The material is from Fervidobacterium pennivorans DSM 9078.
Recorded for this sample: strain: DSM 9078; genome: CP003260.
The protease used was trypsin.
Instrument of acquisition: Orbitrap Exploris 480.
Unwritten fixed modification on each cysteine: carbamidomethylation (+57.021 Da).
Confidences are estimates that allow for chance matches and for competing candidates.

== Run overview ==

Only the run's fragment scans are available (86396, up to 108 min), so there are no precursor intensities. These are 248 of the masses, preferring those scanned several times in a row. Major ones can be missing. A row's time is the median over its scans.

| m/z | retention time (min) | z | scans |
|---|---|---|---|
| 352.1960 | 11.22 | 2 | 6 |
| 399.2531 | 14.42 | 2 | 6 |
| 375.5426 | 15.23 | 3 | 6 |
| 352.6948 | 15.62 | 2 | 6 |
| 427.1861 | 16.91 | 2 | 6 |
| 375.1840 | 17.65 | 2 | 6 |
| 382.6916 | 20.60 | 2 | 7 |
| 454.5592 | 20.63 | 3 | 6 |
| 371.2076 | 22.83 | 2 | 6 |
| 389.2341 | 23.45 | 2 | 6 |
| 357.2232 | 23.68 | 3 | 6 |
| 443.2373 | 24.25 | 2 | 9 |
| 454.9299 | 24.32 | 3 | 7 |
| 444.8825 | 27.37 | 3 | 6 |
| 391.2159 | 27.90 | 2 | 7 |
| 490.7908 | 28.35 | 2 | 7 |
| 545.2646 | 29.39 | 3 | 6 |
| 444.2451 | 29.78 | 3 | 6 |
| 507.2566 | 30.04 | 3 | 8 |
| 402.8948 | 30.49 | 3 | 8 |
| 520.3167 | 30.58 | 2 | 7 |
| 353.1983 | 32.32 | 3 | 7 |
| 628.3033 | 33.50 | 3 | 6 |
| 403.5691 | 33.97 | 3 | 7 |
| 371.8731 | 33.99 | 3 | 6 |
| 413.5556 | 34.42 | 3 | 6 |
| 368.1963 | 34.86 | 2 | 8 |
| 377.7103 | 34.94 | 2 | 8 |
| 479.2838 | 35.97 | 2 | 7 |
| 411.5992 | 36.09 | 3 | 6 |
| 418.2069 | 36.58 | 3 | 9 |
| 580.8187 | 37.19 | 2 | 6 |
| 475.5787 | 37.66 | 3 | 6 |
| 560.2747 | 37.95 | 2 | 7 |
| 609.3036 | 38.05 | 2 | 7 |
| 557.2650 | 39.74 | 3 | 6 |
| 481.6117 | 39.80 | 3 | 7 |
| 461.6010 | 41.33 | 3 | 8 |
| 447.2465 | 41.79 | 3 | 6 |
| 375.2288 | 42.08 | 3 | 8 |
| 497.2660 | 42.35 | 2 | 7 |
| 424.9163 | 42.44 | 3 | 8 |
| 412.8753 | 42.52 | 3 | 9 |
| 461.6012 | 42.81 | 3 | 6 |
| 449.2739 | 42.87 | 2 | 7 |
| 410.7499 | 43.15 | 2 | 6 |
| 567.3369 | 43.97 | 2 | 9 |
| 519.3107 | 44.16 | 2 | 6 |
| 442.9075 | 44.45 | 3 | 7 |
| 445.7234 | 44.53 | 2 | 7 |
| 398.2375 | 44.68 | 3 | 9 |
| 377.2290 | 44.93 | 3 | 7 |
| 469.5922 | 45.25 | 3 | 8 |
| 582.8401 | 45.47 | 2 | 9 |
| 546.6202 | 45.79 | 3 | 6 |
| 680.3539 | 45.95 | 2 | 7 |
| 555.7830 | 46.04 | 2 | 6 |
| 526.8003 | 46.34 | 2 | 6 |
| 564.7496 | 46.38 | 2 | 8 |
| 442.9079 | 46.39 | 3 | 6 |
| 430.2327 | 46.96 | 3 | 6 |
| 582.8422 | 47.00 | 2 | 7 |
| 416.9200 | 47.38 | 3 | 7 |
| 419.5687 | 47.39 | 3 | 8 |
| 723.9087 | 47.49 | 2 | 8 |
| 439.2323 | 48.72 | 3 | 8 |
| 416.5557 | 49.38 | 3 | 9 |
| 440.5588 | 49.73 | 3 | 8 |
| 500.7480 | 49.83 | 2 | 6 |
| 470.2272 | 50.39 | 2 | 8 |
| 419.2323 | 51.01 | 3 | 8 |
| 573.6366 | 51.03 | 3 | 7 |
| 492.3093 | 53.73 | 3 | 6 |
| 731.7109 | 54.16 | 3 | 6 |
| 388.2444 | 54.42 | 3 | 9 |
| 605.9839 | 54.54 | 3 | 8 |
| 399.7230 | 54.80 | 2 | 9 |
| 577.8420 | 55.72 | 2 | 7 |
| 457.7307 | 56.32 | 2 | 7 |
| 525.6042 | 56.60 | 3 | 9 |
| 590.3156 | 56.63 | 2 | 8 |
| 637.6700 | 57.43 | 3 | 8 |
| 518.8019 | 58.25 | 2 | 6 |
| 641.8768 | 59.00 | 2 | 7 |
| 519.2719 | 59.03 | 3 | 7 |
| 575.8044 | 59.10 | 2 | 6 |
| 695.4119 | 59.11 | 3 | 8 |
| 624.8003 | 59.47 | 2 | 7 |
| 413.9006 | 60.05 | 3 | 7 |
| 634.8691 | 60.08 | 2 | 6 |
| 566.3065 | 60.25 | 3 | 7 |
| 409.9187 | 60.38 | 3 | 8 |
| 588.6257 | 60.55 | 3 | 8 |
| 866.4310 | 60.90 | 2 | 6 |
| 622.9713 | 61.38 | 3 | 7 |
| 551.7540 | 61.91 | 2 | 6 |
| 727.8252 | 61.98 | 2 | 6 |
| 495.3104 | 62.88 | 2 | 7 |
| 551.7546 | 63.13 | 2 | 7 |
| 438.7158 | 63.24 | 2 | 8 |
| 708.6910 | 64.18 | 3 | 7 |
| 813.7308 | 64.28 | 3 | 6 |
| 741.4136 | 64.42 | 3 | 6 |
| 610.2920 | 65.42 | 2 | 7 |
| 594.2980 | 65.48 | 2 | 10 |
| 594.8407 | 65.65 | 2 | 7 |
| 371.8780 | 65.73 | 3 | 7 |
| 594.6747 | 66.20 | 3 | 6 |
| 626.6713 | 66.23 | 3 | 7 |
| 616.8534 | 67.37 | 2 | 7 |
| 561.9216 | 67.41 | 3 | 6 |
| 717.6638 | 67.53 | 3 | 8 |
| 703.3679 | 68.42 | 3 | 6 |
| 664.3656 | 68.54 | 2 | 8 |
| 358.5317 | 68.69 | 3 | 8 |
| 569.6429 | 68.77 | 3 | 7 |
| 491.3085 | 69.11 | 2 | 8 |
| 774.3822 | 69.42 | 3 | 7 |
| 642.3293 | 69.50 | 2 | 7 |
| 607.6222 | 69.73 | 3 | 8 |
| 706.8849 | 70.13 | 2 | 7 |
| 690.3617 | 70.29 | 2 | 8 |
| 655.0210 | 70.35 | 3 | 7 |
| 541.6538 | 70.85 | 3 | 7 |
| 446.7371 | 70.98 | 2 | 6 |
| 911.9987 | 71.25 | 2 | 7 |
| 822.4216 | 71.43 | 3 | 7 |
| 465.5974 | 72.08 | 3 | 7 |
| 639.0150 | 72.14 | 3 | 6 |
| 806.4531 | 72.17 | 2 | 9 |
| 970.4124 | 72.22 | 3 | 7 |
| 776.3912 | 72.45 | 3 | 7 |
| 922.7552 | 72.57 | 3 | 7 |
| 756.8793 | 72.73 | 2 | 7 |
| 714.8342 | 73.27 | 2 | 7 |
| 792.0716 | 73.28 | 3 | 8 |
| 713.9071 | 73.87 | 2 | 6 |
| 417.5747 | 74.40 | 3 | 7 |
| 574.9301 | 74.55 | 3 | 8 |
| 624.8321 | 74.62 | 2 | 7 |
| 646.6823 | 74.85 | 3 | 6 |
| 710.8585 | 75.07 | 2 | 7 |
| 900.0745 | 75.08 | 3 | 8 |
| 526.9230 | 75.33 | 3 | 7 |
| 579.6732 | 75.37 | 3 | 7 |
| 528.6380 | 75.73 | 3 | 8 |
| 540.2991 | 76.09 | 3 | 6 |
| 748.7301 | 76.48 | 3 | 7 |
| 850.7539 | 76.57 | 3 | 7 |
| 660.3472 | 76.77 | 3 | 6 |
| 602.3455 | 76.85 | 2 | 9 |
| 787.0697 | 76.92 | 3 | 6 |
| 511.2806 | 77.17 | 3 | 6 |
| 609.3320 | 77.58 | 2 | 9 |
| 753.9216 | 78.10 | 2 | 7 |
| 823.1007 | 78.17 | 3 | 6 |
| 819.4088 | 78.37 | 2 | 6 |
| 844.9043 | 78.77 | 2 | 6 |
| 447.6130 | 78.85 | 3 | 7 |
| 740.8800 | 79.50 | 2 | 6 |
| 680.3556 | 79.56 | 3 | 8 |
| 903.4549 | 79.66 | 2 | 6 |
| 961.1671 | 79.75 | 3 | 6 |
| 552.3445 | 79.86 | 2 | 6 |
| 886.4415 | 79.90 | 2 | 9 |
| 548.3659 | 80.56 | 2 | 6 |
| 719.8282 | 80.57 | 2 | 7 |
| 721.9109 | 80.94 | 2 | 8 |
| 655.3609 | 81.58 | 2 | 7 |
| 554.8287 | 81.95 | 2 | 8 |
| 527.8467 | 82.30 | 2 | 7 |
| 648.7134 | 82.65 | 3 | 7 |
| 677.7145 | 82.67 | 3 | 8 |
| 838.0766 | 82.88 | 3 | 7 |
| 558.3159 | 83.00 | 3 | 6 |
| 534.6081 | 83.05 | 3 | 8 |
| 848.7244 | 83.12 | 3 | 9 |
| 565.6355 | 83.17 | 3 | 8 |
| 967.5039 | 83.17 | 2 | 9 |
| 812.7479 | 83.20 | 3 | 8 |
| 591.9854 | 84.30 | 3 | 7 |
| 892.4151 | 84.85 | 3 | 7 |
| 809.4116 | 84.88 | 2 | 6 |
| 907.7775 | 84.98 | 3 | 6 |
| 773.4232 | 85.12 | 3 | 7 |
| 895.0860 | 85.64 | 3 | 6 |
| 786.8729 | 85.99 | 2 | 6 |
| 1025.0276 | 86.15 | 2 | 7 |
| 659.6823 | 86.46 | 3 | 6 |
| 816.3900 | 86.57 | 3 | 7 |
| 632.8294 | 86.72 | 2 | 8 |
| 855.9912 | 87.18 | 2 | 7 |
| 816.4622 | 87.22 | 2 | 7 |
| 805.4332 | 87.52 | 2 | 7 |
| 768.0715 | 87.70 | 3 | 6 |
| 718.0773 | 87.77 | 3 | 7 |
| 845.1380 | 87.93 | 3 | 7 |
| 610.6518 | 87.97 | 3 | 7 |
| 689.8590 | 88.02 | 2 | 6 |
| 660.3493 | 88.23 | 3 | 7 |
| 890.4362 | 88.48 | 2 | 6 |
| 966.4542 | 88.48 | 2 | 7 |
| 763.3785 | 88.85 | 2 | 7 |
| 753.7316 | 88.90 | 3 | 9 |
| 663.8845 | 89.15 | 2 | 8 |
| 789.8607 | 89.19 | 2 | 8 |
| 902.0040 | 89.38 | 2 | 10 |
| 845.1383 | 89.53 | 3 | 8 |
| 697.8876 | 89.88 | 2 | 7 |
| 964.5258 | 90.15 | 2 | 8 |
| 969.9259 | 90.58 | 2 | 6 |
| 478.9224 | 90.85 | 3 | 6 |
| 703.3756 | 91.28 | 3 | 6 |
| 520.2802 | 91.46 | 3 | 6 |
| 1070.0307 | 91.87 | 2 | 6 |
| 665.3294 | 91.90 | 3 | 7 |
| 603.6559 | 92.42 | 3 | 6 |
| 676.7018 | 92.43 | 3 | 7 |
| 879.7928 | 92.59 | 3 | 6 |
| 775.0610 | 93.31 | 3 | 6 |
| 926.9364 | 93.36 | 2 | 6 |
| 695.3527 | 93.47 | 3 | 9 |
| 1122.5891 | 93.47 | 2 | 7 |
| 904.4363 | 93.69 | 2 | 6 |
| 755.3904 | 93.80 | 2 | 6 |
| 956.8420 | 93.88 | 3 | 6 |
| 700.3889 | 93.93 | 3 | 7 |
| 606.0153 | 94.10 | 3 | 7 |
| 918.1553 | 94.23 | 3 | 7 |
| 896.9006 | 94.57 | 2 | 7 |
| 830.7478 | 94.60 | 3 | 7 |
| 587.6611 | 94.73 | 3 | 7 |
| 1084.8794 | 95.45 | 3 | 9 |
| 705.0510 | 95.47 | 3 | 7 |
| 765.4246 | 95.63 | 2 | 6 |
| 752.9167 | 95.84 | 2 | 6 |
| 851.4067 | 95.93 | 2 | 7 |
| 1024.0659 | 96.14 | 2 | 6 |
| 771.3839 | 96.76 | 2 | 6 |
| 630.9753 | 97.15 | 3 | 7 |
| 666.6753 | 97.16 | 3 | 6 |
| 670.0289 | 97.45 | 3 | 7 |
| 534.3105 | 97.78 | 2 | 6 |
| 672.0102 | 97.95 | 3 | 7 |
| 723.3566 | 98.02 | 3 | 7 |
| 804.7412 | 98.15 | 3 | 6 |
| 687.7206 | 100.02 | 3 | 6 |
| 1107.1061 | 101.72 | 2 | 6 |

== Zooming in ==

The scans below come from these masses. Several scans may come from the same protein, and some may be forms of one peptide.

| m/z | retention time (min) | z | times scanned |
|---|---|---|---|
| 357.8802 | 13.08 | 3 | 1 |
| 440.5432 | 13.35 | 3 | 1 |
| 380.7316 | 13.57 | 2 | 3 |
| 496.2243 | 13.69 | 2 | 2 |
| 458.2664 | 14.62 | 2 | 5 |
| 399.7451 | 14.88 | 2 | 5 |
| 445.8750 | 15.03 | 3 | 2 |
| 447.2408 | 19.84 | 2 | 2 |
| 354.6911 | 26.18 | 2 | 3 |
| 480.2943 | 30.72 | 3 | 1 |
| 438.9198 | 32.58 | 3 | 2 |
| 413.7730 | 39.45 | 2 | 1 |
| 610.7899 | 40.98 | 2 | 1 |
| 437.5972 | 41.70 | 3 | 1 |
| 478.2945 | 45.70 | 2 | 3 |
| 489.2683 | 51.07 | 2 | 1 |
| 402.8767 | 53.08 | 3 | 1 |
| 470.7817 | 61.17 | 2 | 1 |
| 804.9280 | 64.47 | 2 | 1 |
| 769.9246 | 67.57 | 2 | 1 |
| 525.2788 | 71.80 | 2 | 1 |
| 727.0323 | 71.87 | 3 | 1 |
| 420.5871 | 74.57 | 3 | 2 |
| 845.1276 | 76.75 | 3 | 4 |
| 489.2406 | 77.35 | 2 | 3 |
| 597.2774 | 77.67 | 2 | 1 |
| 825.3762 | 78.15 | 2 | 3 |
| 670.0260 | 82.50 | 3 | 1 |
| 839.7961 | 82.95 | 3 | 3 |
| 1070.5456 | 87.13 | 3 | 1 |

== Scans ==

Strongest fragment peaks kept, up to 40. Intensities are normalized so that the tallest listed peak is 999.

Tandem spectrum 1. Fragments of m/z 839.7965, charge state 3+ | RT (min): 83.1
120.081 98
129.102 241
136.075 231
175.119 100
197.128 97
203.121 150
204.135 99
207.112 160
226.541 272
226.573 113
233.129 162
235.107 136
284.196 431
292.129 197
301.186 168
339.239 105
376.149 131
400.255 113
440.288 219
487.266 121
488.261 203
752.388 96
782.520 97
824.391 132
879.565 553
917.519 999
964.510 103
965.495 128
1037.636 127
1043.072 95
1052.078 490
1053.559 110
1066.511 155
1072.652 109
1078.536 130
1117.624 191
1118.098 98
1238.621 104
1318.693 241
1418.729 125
Candidates:
1. LGIMPPVRDSGDLEGTPGIVIVGPK | 90%
Protein: Phosphate propanoyltransferase (Ferpe_1605, H9UDS1)
Identified fragments: 301.186: y3, 400.255: y4, 782.520: y8, 879.565: y9, 440.288: y9 2+, 1037.636: y11, 1052.078: y21 2+, 284.196: b3, 1238.621: b12, 129.102: y1-H2O, 1043.072: y21-H2O 2+

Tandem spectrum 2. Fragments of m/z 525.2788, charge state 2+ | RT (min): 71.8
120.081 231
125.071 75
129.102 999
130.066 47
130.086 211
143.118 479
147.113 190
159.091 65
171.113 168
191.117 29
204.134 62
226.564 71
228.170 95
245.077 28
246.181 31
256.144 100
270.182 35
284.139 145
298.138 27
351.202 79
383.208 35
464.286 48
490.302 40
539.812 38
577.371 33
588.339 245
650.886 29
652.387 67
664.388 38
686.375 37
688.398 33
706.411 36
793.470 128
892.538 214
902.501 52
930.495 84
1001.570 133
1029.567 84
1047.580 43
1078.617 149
Candidates:
1. EDVEILFGK | 99%
Protein: Phosphate propanoyltransferase (Ferpe_1605, H9UDS1)
Identified fragments: 147.113: y1, 204.134: y2, 351.202: y3, 464.286: y4, 577.371: y5, 706.411: y6, 245.077: b2, 129.102: y1-H2O, 130.086: y1-NH3, 688.398: y6-H2O, 902.501: y8-H2O, 120.081: imm. F

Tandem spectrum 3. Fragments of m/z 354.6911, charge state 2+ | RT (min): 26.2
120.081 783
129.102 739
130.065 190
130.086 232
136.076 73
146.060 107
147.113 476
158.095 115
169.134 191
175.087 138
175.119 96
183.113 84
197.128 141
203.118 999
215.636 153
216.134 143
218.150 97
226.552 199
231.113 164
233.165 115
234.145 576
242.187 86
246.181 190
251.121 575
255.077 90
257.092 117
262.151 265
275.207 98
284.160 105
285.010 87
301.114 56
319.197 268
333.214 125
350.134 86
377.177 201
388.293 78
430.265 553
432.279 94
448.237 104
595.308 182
Candidates: unidentified

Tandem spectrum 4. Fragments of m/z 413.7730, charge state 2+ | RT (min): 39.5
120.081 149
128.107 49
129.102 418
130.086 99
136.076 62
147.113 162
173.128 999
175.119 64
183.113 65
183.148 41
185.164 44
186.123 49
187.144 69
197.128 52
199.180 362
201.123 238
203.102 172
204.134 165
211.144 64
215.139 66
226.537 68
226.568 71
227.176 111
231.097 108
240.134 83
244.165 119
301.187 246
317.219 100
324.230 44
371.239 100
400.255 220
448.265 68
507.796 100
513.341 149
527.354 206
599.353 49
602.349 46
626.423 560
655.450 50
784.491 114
Candidates:
1. TVIIVGPK | 99%
Protein: Phosphate propanoyltransferase (Ferpe_1605, H9UDS1)
Identified fragments: 147.113: y1, 244.165: y2, 301.187: y3, 400.255: y4, 513.341: y5, 626.423: y6, 201.123: b2, 129.102: y1-H2O, 130.086: y1-NH3, 183.113: b2-H2O, 173.128: a2, 199.180: int II-CO, 227.176: int II

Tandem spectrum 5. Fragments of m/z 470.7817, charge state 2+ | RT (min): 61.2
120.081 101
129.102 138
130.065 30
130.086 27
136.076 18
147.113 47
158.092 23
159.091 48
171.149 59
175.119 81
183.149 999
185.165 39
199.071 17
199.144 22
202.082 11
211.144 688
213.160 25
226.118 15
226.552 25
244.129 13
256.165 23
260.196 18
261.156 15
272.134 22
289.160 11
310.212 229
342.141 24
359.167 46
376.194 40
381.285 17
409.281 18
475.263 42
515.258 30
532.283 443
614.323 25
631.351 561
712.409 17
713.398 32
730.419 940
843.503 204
Candidates:
1. PIVVGVSNR | 99%
Protein: Phosphate propanoyltransferase (Ferpe_1605, H9UDS1)
Identified fragments: 175.119: y1, 289.160: y2, 376.194: y3, 475.263: y4, 532.283: y5, 631.351: y6, 730.419: y7, 843.503: y8, 211.144: b2, 310.212: b3, 409.281: b4, 158.092: y1-NH3, 272.134: y2-NH3, 359.167: y3-NH3, 515.258: y5-NH3, 614.323: y6-NH3, 712.409: y7-H2O, 713.398: y7-NH3, 183.149: a2, 381.285: a4, 171.149: int VV-CO, 185.165: int IV-CO, 199.144: int VV, 202.082: int SN, 213.160: int IV, 226.118: int GVS-H2O, 244.129: int GVS, 256.165: int VVG

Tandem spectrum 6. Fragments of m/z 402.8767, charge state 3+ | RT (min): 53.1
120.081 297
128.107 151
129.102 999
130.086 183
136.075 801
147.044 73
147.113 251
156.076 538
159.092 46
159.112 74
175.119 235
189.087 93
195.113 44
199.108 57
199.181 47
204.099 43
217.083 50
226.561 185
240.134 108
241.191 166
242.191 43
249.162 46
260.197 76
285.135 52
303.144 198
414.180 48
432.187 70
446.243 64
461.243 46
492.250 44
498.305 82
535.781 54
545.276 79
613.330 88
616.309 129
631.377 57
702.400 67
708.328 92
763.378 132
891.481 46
Candidates:
1. VSEKFALEFH | 99%
Protein: Phosphate propanoyltransferase (Ferpe_1605, H9UDS1)
Identified fragments: 156.076: y1, 303.144: y2, 432.187: y3, 545.276: y4, 616.309: y5, 763.378: y6, 891.481: y7, 446.243: y7 2+, 285.135: y2-H2O, 414.180: y3-H2O, 159.112: a2, 461.243: int FALE, 120.081: imm. F

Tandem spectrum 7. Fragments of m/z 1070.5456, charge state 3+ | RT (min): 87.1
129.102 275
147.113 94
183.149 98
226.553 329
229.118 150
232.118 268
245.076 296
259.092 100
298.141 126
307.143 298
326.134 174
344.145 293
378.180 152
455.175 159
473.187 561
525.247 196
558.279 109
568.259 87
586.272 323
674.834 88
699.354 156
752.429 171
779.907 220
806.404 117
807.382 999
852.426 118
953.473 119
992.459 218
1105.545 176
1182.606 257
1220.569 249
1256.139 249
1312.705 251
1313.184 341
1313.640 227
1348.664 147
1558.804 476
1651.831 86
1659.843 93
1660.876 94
Candidates:
1. EDVEILFGKDYQLTPIKDLGQPGQFACK | 99%
Protein: Phosphate propanoyltransferase (Ferpe_1605, H9UDS1)
Identified fragments: 147.113: y1, 307.143: y2, 378.180: y3, 525.247: y4, 807.382: y7, 992.459: y9, 1105.545: y10, 1220.569: y11, 1348.664: y12, 674.834: y12 2+, 1558.804: y14, 779.907: y14 2+, 1659.843: y15, 1182.606: y21 2+, 1256.139: y22 2+, 245.076: b2, 344.145: b3, 473.187: b4, 586.272: b5, 699.354: b6, 1651.831: b14, 129.102: y1-H2O, 326.134: b3-H2O, 455.175: b4-H2O, 568.259: b5-H2O, 558.279: a5, 229.118: int VE

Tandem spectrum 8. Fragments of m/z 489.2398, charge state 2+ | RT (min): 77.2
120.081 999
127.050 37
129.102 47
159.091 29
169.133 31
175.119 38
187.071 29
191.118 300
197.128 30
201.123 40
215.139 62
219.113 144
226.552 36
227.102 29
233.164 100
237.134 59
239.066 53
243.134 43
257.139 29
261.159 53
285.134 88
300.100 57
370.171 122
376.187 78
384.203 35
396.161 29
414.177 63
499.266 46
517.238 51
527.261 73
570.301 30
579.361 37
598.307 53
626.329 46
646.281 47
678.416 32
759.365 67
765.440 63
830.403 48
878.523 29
Candidates:
1. FALEFHVD | 99%
Protein: Phosphate propanoyltransferase (Ferpe_1605, H9UDS1)
Identified fragments: 370.171: y3, 517.238: y4, 646.281: y5, 759.365: y6, 830.403: y7, 219.113: b2, 191.118: a2, 215.139: int LE-CO, 237.134: int HV, 243.134: int LE, 257.139: int FH-CO, 285.134: int FH, 384.203: int FHV, 414.177: int EFH, 527.261: int LEFH, 120.081: imm. F

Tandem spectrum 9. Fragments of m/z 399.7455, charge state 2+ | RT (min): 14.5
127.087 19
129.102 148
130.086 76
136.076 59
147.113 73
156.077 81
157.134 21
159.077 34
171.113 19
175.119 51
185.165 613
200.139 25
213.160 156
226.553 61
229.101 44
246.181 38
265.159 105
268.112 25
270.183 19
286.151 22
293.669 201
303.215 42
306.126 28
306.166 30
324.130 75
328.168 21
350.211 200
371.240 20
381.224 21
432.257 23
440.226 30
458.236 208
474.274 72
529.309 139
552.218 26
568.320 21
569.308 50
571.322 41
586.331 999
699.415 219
Candidates:
1. VLGPERK | 99%
Protein: Phosphate propanoyltransferase (Ferpe_1605, H9UDS1)
Identified fragments: 147.113: y1, 303.215: y2, 432.257: y3, 529.309: y4, 265.159: y4 2+, 586.331: y5, 293.669: y5 2+, 699.415: y6, 350.211: y6 2+, 213.160: b2, 270.183: b3, 129.102: y1-H2O, 130.086: y1-NH3, 568.320: y5-H2O, 569.308: y5-NH3, 185.165: a2, 171.113: int LG, 286.151: int ER, 440.226: int GPER

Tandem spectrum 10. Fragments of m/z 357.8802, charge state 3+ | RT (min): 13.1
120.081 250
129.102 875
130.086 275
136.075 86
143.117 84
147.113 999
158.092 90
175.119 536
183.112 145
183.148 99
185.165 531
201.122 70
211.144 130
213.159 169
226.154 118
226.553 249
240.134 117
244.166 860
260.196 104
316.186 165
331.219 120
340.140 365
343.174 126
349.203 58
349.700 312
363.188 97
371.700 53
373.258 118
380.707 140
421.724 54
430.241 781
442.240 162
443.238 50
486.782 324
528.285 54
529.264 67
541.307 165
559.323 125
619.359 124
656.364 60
Candidates:
1. VIVEKGDRR | 99%
Protein: Phosphate propanoyltransferase (Ferpe_1605, H9UDS1)
Identified fragments: 175.119: y1, 331.219: y2, 316.186: y5 2+, 380.707: y6 2+, 430.241: y7 2+, 486.782: y8 2+, 213.159: b2, 158.092: y1-NH3, 371.700: y6-H2O 2+, 421.724: y7-NH3 2+, 185.165: a2

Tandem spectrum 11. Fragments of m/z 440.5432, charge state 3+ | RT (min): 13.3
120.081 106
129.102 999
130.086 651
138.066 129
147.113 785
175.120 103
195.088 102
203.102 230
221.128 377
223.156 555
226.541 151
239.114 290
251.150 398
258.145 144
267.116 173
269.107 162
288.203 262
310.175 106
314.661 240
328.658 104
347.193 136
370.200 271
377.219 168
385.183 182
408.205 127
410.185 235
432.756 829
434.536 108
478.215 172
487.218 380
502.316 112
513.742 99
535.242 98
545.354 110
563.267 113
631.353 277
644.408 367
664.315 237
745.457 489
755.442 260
Candidates:
1. HIHMHTTDAEK | 99%
Protein: Phosphate propanoyltransferase (Ferpe_1605, H9UDS1)
Identified fragments: 147.113: y1, 347.193: y3, 563.267: y5, 664.315: y6, 535.242: y9 2+, 251.150: b2, 328.658: b5 2+, 487.218: b8 2+, 129.102: y1-H2O, 130.086: y1-NH3, 258.145: y2-H2O, 370.200: b3-H2O, 478.215: b8-H2O 2+, 223.156: a2, 434.536: p-H2O 3+

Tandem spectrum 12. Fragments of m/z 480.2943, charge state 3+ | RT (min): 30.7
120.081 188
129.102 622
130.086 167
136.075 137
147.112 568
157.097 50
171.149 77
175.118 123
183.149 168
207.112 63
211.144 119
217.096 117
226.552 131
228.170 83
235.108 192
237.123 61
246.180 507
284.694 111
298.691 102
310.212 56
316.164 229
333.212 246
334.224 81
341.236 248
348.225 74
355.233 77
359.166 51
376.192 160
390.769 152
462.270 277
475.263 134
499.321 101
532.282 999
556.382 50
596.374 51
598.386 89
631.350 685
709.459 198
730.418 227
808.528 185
Compared with scan 5, the neutral mass is about 498.31 Da heavier. The peaks in common include that scan's y1, y3, y4, y5, y6 and y7. Moved by the same mass: that scan's b2 to 709.459 (b6 here), b3 to 808.528 (b7 here).
Candidates:
1. KKEIPIVVGVSNR | 99%
Protein: Phosphate propanoyltransferase (Ferpe_1605, H9UDS1)
Identified fragments: 175.118: y1, 376.192: y3, 475.263: y4, 532.282: y5, 631.350: y6, 730.418: y7, 129.102: b2 2+, 499.321: b4, 596.374: b5, 298.691: b5 2+, 709.459: b6, 355.233: b6 2+, 808.528: b7, 359.166: y3-NH3, 462.270: y9-NH3 2+, 157.097: int VG, 183.149: int IP-CO, 211.144: int IP, 310.212: int PIV

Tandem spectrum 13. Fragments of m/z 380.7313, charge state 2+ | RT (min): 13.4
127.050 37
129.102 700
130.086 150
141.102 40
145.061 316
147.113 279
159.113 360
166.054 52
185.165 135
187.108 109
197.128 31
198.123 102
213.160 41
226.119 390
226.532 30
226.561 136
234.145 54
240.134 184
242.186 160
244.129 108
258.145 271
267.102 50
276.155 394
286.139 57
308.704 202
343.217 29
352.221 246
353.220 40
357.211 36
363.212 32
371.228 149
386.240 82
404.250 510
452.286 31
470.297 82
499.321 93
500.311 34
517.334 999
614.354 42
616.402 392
Candidates:
1. GSVIKEK | 99%
Protein: Phosphate propanoyltransferase (Ferpe_1605, H9UDS1)
Identified fragments: 147.113: y1, 276.155: y2, 404.250: y3, 517.334: y4, 616.402: y5, 308.704: y5 2+, 352.221: y6 2+, 145.061: b2, 244.129: b3, 357.211: b4, 614.354: b6, 129.102: y1-H2O, 130.086: y1-NH3, 258.145: y2-H2O, 386.240: y3-H2O, 499.321: y4-H2O, 500.311: y4-NH3, 343.217: y6-H2O 2+, 127.050: b2-H2O, 226.119: b3-H2O, 159.113: int SV-CO, 185.165: int VI-CO, 187.108: int SV, 213.160: int VI, 242.186: int IK, 353.220: int IKE-H2O, 371.228: int IKE, 470.297: int VIKE

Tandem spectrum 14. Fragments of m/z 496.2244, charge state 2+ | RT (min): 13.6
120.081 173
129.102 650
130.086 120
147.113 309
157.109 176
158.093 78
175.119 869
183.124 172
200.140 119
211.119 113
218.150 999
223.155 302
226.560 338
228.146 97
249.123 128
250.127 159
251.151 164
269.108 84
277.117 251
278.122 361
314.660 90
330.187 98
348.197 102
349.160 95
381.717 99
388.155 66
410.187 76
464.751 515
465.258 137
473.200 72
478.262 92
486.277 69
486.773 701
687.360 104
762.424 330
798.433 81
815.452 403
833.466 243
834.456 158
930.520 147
Candidates:
1. HIHMHTTD | 35%
Protein: Phosphate propanoyltransferase (Ferpe_1605, H9UDS1), if the peptide is right
Identified fragments: 473.200: y4, 251.151: b2, 223.155: a2

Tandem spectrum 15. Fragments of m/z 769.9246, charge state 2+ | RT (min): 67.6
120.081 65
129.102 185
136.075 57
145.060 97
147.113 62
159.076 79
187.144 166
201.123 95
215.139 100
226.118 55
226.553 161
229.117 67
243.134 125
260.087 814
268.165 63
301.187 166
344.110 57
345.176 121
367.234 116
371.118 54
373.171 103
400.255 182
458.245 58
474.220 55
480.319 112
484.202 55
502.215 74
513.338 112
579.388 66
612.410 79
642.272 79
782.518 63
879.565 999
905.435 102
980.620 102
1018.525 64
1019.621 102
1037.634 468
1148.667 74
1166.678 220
Compared with scan 1, the neutral mass is about 978.53 Da lighter. Shared peaks include that scan's y3, y4, y8, y9 and y11. Moved by the same mass: that scan's b12 to 260.087 (b3 here).
Candidates:
1. SGDLEGTPGIVIVGPK | 99%
Protein: Phosphate propanoyltransferase (Ferpe_1605, H9UDS1)
Identified fragments: 147.113: y1, 301.187: y3, 400.255: y4, 513.338: y5, 612.410: y6, 782.518: y8, 879.565: y9, 980.620: y10, 1037.634: y11, 1166.678: y12, 145.060: b2, 260.087: b3, 373.171: b4, 502.215: b5, 129.102: y1-H2O, 1019.621: y11-H2O, 1148.667: y12-H2O, 484.202: b5-H2O, 642.272: b7-H2O, 345.176: a4, 474.220: a5, 159.076: int GT, 201.123: int DL-CO, 215.139: int LE-CO, 229.117: int DL, 243.134: int LE, 268.165: int PGI, 367.234: int PGIV, 480.319: int PGIVI, 579.388: int PGIVIV

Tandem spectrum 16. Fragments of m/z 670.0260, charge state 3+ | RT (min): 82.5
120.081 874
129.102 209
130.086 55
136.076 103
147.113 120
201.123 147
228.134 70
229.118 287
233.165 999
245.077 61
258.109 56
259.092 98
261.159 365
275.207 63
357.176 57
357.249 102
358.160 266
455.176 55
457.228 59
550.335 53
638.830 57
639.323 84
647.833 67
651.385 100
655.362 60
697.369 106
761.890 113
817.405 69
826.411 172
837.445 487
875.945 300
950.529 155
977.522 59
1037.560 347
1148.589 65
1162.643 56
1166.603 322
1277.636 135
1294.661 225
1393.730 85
Compared with scan 2, this peptide measures about 958.51 Da heavier. The peaks in common include scan 2's b2 and y1. Moved by the same mass: that scan's y2 to 1162.643 (y10 here).
Candidates:
1. EDVEILFGKDYQLTPIK | 90%
Protein: Phosphate propanoyltransferase (Ferpe_1605, H9UDS1)
Identified fragments: 147.113: y1, 357.249: y3, 977.522: y8, 1162.643: y10, 655.362: y11 2+, 245.077: b2, 826.411: b14 2+, 129.102: y1-H2O, 130.086: y1-NH3, 455.176: b4-H2O, 817.405: b14-H2O 2+, 457.228: int DVEI, 120.081: imm. F, 136.076: imm. Y
Probably mixed in: FIVEEVQESIGETFQKK (3+), giving 261.159: b2, 275.207: y2, 550.335: y4, 651.385: y5, 837.445: y7, 950.529: y8, 1037.560: y9, 1166.603: y10, 1294.661: y11, 1393.730: y12

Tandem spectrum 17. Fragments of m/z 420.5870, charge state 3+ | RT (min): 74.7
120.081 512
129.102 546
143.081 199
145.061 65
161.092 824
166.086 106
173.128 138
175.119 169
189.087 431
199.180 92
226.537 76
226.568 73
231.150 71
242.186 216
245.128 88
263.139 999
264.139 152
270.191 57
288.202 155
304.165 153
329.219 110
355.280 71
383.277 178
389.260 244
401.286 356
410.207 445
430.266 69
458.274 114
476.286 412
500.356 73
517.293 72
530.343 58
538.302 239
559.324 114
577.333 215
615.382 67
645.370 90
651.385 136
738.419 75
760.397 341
Candidates:
1. RLIFDDVLIR | 99%
Protein: Phosphate propanoyltransferase (Ferpe_1605, H9UDS1)
Identified fragments: 175.119: y1, 288.202: y2, 401.286: y3, 500.356: y4, 615.382: y5, 270.191: b2, 383.277: b3, 530.343: b4, 645.370: b5, 760.397: b6, 355.280: a3, 120.081: imm. F

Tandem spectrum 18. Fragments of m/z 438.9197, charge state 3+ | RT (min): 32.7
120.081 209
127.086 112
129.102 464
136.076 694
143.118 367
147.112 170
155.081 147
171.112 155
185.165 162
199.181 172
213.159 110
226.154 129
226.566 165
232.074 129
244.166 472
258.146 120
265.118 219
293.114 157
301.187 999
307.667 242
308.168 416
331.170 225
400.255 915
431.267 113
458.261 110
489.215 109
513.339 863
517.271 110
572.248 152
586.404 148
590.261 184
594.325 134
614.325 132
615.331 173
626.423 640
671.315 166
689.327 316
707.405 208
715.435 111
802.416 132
Against scan 4, the neutral mass is about 488.21 Da heavier. Recurring here: that scan's y1, y2, y3, y4, y5 and y6. Moved by the same mass: that scan's b2 to 689.327 (b6 here).
Candidates:
1. ACKETVIIVGPK | 99%
Protein: Phosphate propanoyltransferase (Ferpe_1605, H9UDS1)
Identified fragments: 147.112: y1, 244.166: y2, 301.187: y3, 400.255: y4, 513.339: y5, 626.423: y6, 232.074: b2, 489.215: b4, 590.261: b5, 689.327: b6, 802.416: b7, 129.102: y1-H2O, 226.154: y2-H2O, 572.248: b5-H2O, 671.315: b6-H2O, 127.086: int GP-CO, 155.081: int GP, 185.165: int VI-CO, 213.159: int VI, 258.146: int KE, 458.261: int KETV

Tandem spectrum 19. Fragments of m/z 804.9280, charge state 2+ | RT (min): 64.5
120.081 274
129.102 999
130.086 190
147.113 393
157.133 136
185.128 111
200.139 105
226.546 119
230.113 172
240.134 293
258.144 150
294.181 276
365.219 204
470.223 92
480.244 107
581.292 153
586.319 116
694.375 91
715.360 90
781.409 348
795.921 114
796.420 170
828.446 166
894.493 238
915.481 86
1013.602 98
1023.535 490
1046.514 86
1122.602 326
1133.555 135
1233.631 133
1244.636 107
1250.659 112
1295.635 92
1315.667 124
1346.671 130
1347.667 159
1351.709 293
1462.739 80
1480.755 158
Candidates:
1. KETQVEISLTDAFK | 99%
Protein: Phosphate propanoyltransferase (Ferpe_1605, H9UDS1)
Identified fragments: 147.113: y1, 294.181: y2, 365.219: y3, 480.244: y4, 581.292: y5, 694.375: y6, 781.409: y7, 894.493: y8, 1023.535: y9, 1122.602: y10, 1250.659: y11, 1351.709: y12, 1480.755: y13, 258.144: b2, 586.319: b5, 715.360: b6, 828.446: b7, 915.481: b8, 1244.636: b11, 1315.667: b12, 1462.739: b13, 129.102: y1-H2O, 130.086: y1-NH3, 1233.631: y11-NH3, 240.134: b2-H2O, 470.223: b4-NH3, 795.921: p-H2O 2+, 796.420: p-NH3 2+, 230.113: int TQ, 120.081: imm. F

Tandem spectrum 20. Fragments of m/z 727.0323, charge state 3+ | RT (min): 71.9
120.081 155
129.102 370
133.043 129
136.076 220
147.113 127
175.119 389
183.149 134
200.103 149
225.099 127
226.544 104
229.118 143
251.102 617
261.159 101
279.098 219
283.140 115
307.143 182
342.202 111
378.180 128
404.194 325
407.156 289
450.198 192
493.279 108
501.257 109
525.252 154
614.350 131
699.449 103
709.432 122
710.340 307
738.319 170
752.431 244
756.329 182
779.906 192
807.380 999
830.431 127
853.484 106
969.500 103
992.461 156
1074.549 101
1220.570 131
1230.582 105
Against scan 7, this peptide measures about 1030.54 Da lighter. Recurring here: that scan's y1, y2, y3, y4, y7, y9, y11 and y14 2+.
Candidates:
1. DYQLTPIKDLGQPGQFACK | 99%
Protein: Phosphate propanoyltransferase (Ferpe_1605, H9UDS1)
Identified fragments: 147.113: y1, 307.143: y2, 378.180: y3, 525.252: y4, 807.380: y7, 404.194: y7 2+, 992.461: y9, 1220.570: y11, 779.906: y14 2+, 830.431: y15 2+, 279.098: b2, 407.156: b3, 1074.549: b9, 129.102: y1-H2O, 251.102: a2, 229.118: int DL, 283.140: int GQP, 120.081: imm. F, 133.043: imm. C(cam), 136.076: imm. Y

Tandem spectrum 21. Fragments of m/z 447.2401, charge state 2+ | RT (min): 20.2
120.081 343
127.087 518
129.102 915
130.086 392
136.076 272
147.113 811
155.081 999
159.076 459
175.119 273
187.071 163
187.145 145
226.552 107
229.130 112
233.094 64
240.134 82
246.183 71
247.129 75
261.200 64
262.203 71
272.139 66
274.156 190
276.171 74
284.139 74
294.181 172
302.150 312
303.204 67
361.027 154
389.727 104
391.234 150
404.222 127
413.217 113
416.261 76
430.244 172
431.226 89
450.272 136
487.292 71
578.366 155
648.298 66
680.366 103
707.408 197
Candidates:
1. DAEKFGVK | 99%
Protein: Phosphate propanoyltransferase (Ferpe_1605, H9UDS1)
Identified fragments: 147.113: y1, 246.183: y2, 303.204: y3, 450.272: y4, 578.366: y5, 707.408: y6, 389.727: y7 2+, 187.071: b2, 648.298: b6, 129.102: y1-H2O, 130.086: y1-NH3, 159.076: a2, 120.081: imm. F

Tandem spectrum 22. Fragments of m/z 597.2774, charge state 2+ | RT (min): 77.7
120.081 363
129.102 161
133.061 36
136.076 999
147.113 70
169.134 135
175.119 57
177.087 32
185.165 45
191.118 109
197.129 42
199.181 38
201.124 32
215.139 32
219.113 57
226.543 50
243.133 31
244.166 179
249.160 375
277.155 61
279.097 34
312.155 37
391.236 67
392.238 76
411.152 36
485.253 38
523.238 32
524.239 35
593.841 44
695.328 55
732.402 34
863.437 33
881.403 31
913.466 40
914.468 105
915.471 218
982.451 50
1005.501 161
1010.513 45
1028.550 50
Candidates: none found

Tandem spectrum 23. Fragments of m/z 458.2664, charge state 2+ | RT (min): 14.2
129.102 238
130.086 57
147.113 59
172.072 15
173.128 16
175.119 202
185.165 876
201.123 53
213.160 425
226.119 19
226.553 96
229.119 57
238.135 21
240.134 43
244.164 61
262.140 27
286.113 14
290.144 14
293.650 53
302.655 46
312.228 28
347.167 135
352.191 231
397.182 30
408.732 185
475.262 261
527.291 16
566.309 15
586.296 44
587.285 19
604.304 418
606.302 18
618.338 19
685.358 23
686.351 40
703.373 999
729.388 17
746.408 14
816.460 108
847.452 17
Compared with scan 10, this peptide measures about 156.10 Da lighter. The peaks in common include that scan's b2 and y1. Moved by the same mass, divided by the ion's charge: scan 10's y5 2+ to 238.135 (y4 2+ here), y6 2+ to 302.655 (y5 2+ here), y7 2+ to 352.191 (y6 2+ here), y8 2+ to 408.732 (y7 2+ here).
Candidates:
1. VIVEKGDR | 99%
Protein: Phosphate propanoyltransferase (Ferpe_1605, H9UDS1)
Identified fragments: 175.119: y1, 290.144: y2, 347.167: y3, 475.262: y4, 238.135: y4 2+, 604.304: y5, 302.655: y5 2+, 703.373: y6, 352.191: y6 2+, 816.460: y7, 408.732: y7 2+, 213.160: b2, 312.228: b3, 586.296: y5-H2O, 293.650: y5-H2O 2+, 685.358: y6-H2O, 686.351: y6-NH3, 185.165: a2, 201.123: int VE-CO, 229.119: int VE

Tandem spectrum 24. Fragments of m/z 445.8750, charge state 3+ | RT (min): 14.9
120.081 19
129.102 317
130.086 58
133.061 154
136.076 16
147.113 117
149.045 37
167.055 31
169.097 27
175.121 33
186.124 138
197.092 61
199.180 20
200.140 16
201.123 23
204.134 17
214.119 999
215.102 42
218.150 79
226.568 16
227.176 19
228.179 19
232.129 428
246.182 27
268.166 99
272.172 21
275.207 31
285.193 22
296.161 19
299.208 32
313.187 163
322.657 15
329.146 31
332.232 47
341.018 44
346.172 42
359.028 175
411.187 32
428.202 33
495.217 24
Candidates:
1. HIHM(ox)HTTDAEK | 55%
Protein: Phosphate propanoyltransferase (Ferpe_1605, H9UDS1), if the peptide is right
Identified fragments: 147.113: y1, 495.217: b8 2+, 129.102: y1-H2O, 130.086: y1-NH3

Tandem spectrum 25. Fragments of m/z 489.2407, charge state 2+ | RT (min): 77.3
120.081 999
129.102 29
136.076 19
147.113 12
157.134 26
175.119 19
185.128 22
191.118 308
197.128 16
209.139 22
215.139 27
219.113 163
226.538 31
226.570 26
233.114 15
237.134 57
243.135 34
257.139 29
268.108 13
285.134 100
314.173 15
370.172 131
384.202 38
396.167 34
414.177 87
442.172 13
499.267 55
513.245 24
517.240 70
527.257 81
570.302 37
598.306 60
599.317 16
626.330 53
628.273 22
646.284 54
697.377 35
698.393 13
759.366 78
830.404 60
Same precursor as scan 8 and at about the same time. Recurring here: that scan's b2, y3, y4, y5, y6 and y7.
Candidates:
1. FALEFHVD | 99%
Protein: Phosphate propanoyltransferase (Ferpe_1605, H9UDS1)
Identified fragments: 233.114: y2, 370.172: y3, 517.240: y4, 646.284: y5, 759.366: y6, 830.404: y7, 219.113: b2, 628.273: y5-H2O, 191.118: a2, 157.134: int AL-CO, 185.128: int AL, 209.139: int HV-CO, 215.139: int LE-CO, 237.134: int HV, 243.135: int LE, 257.139: int FH-CO, 285.134: int FH, 314.173: int ALE, 384.202: int FHV, 396.167: int EFH-H2O, 414.177: int EFH, 513.245: int EFHV, 527.257: int LEFH, 120.081: imm. F

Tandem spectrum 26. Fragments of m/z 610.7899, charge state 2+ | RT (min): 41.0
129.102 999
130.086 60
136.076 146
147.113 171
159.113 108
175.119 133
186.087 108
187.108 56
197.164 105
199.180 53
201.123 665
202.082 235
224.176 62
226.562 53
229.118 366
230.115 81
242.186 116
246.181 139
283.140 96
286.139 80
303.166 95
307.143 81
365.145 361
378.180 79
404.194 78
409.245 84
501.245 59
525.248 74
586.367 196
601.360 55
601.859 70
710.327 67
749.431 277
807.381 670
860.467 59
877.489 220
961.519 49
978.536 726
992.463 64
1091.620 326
Against scan 20, this peptide measures about 958.51 Da lighter. The peaks in common include that scan's y1, y2, y3, y4, y7, y7 2+ and y9.
Candidates:
1. DLGQPGQFACK | 99%
Protein: Phosphate propanoyltransferase (Ferpe_1605, H9UDS1)
Identified fragments: 147.113: y1, 307.143: y2, 378.180: y3, 525.248: y4, 710.327: y6, 807.381: y7, 404.194: y7 2+, 992.463: y9, 229.118: b2, 286.139: b3, 129.102: y1-H2O, 130.086: y1-NH3, 201.123: a2, 283.140: int GQP, 501.245: int PGQFA

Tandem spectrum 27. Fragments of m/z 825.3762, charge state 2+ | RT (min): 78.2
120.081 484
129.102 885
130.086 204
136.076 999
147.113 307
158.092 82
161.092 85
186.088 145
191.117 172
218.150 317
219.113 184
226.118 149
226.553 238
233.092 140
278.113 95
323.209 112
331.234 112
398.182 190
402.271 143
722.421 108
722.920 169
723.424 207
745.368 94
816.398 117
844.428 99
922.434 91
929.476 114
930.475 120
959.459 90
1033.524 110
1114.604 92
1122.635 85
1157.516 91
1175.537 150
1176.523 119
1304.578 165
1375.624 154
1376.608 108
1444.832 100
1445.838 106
Candidates:
1. FALEFHVDTDEANAA | 99%
Protein: Phosphate propanoyltransferase (Ferpe_1605, H9UDS1)
Identified fragments: 161.092: y2, 219.113: b2, 745.368: b6, 844.428: b7, 959.459: b8, 1175.537: b10, 1304.578: b11, 1375.624: b12, 1157.516: b10-H2O, 191.117: a2, 120.081: imm. F

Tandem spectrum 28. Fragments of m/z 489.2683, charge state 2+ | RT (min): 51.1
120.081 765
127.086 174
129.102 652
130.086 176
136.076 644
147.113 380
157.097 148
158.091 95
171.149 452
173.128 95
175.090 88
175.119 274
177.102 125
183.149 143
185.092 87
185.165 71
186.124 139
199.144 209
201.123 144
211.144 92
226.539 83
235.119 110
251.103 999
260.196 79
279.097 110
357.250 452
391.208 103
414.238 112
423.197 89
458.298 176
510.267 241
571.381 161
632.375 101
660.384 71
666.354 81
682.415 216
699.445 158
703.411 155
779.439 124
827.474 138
Candidates:
1. DYQLTPIK | 99%
Protein: Phosphate propanoyltransferase (Ferpe_1605, H9UDS1)
Identified fragments: 147.113: y1, 260.196: y2, 357.250: y3, 458.298: y4, 571.381: y5, 699.445: y6, 279.097: b2, 129.102: y1-H2O, 130.086: y1-NH3, 682.415: y6-NH3, 251.103: a2, 183.149: int PI-CO, 211.144: int PI, 136.076: imm. Y

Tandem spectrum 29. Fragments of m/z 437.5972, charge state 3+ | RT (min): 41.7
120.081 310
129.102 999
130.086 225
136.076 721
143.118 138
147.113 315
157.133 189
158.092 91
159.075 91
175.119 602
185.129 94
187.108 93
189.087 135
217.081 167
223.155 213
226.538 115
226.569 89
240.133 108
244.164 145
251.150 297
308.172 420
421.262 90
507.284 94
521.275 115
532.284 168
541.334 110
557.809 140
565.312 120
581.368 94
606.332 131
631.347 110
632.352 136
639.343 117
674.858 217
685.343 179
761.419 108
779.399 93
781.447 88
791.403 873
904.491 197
Against scan 12, the neutral mass is about 128.09 Da lighter. Recurring here: that scan's y1, y5 and y6. Shifted by that mass: that scan's b6 to 581.368 (b5 here).
Candidates:
1. KEIPIVVGVSNR | 90%
Protein: Phosphate propanoyltransferase (Ferpe_1605, H9UDS1)
Identified fragments: 175.119: y1, 532.284: y5, 631.347: y6, 581.368: b5, 158.092: y1-NH3, 240.133: b2-H2O

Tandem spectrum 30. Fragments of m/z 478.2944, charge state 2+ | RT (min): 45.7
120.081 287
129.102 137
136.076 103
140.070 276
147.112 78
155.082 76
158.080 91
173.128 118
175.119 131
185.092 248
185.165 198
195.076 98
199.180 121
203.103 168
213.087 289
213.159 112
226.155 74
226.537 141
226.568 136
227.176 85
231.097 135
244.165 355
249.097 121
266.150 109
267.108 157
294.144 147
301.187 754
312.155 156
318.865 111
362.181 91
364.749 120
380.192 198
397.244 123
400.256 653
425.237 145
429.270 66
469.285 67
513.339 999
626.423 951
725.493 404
Against scan 4, this peptide measures about 129.04 Da heavier. Shared peaks include that scan's y1, y2, y3, y4, y5 and y6.
Candidates:
1. ETVIIVGPK | 99%
Protein: Phosphate propanoyltransferase (Ferpe_1605, H9UDS1)
Identified fragments: 147.112: y1, 244.165: y2, 301.187: y3, 400.256: y4, 513.339: y5, 626.423: y6, 725.493: y7, 231.097: b2, 129.102: y1-H2O, 226.155: y2-H2O, 213.087: b2-H2O, 312.155: b3-H2O, 425.237: b4-H2O, 203.103: a2, 469.285: p-H2O 2+, 155.082: int GP, 185.165: int VI-CO, 199.180: int II-CO, 213.159: int VI, 227.176: int II

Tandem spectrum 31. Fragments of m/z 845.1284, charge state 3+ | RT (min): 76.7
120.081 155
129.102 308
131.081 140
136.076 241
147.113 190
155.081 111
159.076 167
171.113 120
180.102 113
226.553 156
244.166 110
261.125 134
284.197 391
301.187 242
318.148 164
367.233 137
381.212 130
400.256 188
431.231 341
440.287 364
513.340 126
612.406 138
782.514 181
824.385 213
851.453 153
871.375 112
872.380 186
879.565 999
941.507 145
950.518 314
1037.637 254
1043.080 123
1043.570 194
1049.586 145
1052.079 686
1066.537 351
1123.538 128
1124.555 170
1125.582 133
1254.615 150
Compared with scan 1, the neutral mass is about 16.00 Da heavier. The peaks in common include scan 1's b3, y3, y4, y8, y9, y9 2+, y11 and y21 2+. Shifted by that mass: that scan's b12 to 1254.615.
Candidates:
1. LGIM(ox)PPVRDSGDLEGTPGIVIVGPK | 99%
Protein: Phosphate propanoyltransferase (Ferpe_1605, H9UDS1)
Identified fragments: 147.113: y1, 244.166: y2, 301.187: y3, 400.256: y4, 513.340: y5, 612.406: y6, 782.514: y8, 879.565: y9, 440.287: y9 2+, 1037.637: y11, 1052.079: y21 2+, 171.113: b2, 284.197: b3, 431.231: b4, 1254.615: b12, 129.102: y1-H2O, 1043.080: y21-H2O 2+, 1043.570: y21-NH3 2+, 367.233: b4-CH4SO, 155.081: int PG, 261.125: int IM(ox), 318.148: int GIM(ox)
Probably mixed in: ASEDSYGPHIGENKVVELLDAYK (3+), giving 159.076: b2, 381.212: y3, 851.453: y7, 950.518: y8, 1049.586: y9

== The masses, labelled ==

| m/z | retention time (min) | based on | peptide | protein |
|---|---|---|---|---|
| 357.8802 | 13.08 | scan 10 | VIVEKGDRR | Phosphate propanoyltransferase (H9UDS1) |
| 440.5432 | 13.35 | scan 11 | HIHMHTTDAEK | Phosphate propanoyltransferase (H9UDS1) |
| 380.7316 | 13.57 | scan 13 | GSVIKEK | Phosphate propanoyltransferase (H9UDS1) |
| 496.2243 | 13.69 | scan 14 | HIHMHTTD (only a guess) | Phosphate propanoyltransferase (H9UDS1), if the peptide is right |
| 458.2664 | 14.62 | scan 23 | VIVEKGDR | Phosphate propanoyltransferase (H9UDS1) |
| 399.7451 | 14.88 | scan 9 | VLGPERK | Phosphate propanoyltransferase (H9UDS1) |
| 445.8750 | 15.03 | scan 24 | HIHM(ox)HTTDAEK (uncertain) | Phosphate propanoyltransferase (H9UDS1), if the peptide is right |
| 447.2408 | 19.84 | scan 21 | DAEKFGVK | Phosphate propanoyltransferase (H9UDS1) |
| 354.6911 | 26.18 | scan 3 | unknown | - |
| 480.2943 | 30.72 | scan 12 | KKEIPIVVGVSNR | Phosphate propanoyltransferase (H9UDS1) |
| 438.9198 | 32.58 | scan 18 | ACKETVIIVGPK | Phosphate propanoyltransferase (H9UDS1) |
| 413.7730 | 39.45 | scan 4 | TVIIVGPK | Phosphate propanoyltransferase (H9UDS1) |
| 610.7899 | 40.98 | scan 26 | DLGQPGQFACK | Phosphate propanoyltransferase (H9UDS1) |
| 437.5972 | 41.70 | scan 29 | KEIPIVVGVSNR | Phosphate propanoyltransferase (H9UDS1) |
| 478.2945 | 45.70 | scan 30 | ETVIIVGPK | Phosphate propanoyltransferase (H9UDS1) |
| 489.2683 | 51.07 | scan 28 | DYQLTPIK | Phosphate propanoyltransferase (H9UDS1) |
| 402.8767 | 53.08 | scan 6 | VSEKFALEFH | Phosphate propanoyltransferase (H9UDS1) |
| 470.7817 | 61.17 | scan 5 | PIVVGVSNR | Phosphate propanoyltransferase (H9UDS1) |
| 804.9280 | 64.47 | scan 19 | KETQVEISLTDAFK | Phosphate propanoyltransferase (H9UDS1) |
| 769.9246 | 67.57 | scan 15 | SGDLEGTPGIVIVGPK | Phosphate propanoyltransferase (H9UDS1) |
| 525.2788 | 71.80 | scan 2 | EDVEILFGK | Phosphate propanoyltransferase (H9UDS1) |
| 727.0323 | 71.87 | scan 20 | DYQLTPIKDLGQPGQFACK | Phosphate propanoyltransferase (H9UDS1) |
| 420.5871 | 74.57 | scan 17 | RLIFDDVLIR | Phosphate propanoyltransferase (H9UDS1) |
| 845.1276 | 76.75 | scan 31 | LGIM(ox)PPVRDSGDLEGTPGIVIVGPK | Phosphate propanoyltransferase (H9UDS1) |
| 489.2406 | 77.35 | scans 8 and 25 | FALEFHVD | Phosphate propanoyltransferase (H9UDS1) |
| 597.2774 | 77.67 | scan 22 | unknown | - |
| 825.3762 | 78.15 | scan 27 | FALEFHVDTDEANAA | Phosphate propanoyltransferase (H9UDS1) |
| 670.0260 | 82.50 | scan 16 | EDVEILFGKDYQLTPIK | Phosphate propanoyltransferase (H9UDS1) |
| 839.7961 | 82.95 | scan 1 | LGIMPPVRDSGDLEGTPGIVIVGPK | Phosphate propanoyltransferase (H9UDS1) |
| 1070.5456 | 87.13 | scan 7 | EDVEILFGKDYQLTPIKDLGQPGQFACK | Phosphate propanoyltransferase (H9UDS1) |

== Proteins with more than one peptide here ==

- Scans 1, 2, 4, 5, 6, 7, 8, 9, 10, 11, 12, 13, 15, 16, 17, 18, 19, 20, 21, 23, 25, 26, 27, 28, 29, 30 and 31: 25 peptides of Phosphate propanoyltransferase (Ferpe_1605, H9UDS1). These scans cover residues 3-15, 22-58, 66-117, 125-139 and 146-182 of its 196 residues. Scans 14 and 24 may belong here too.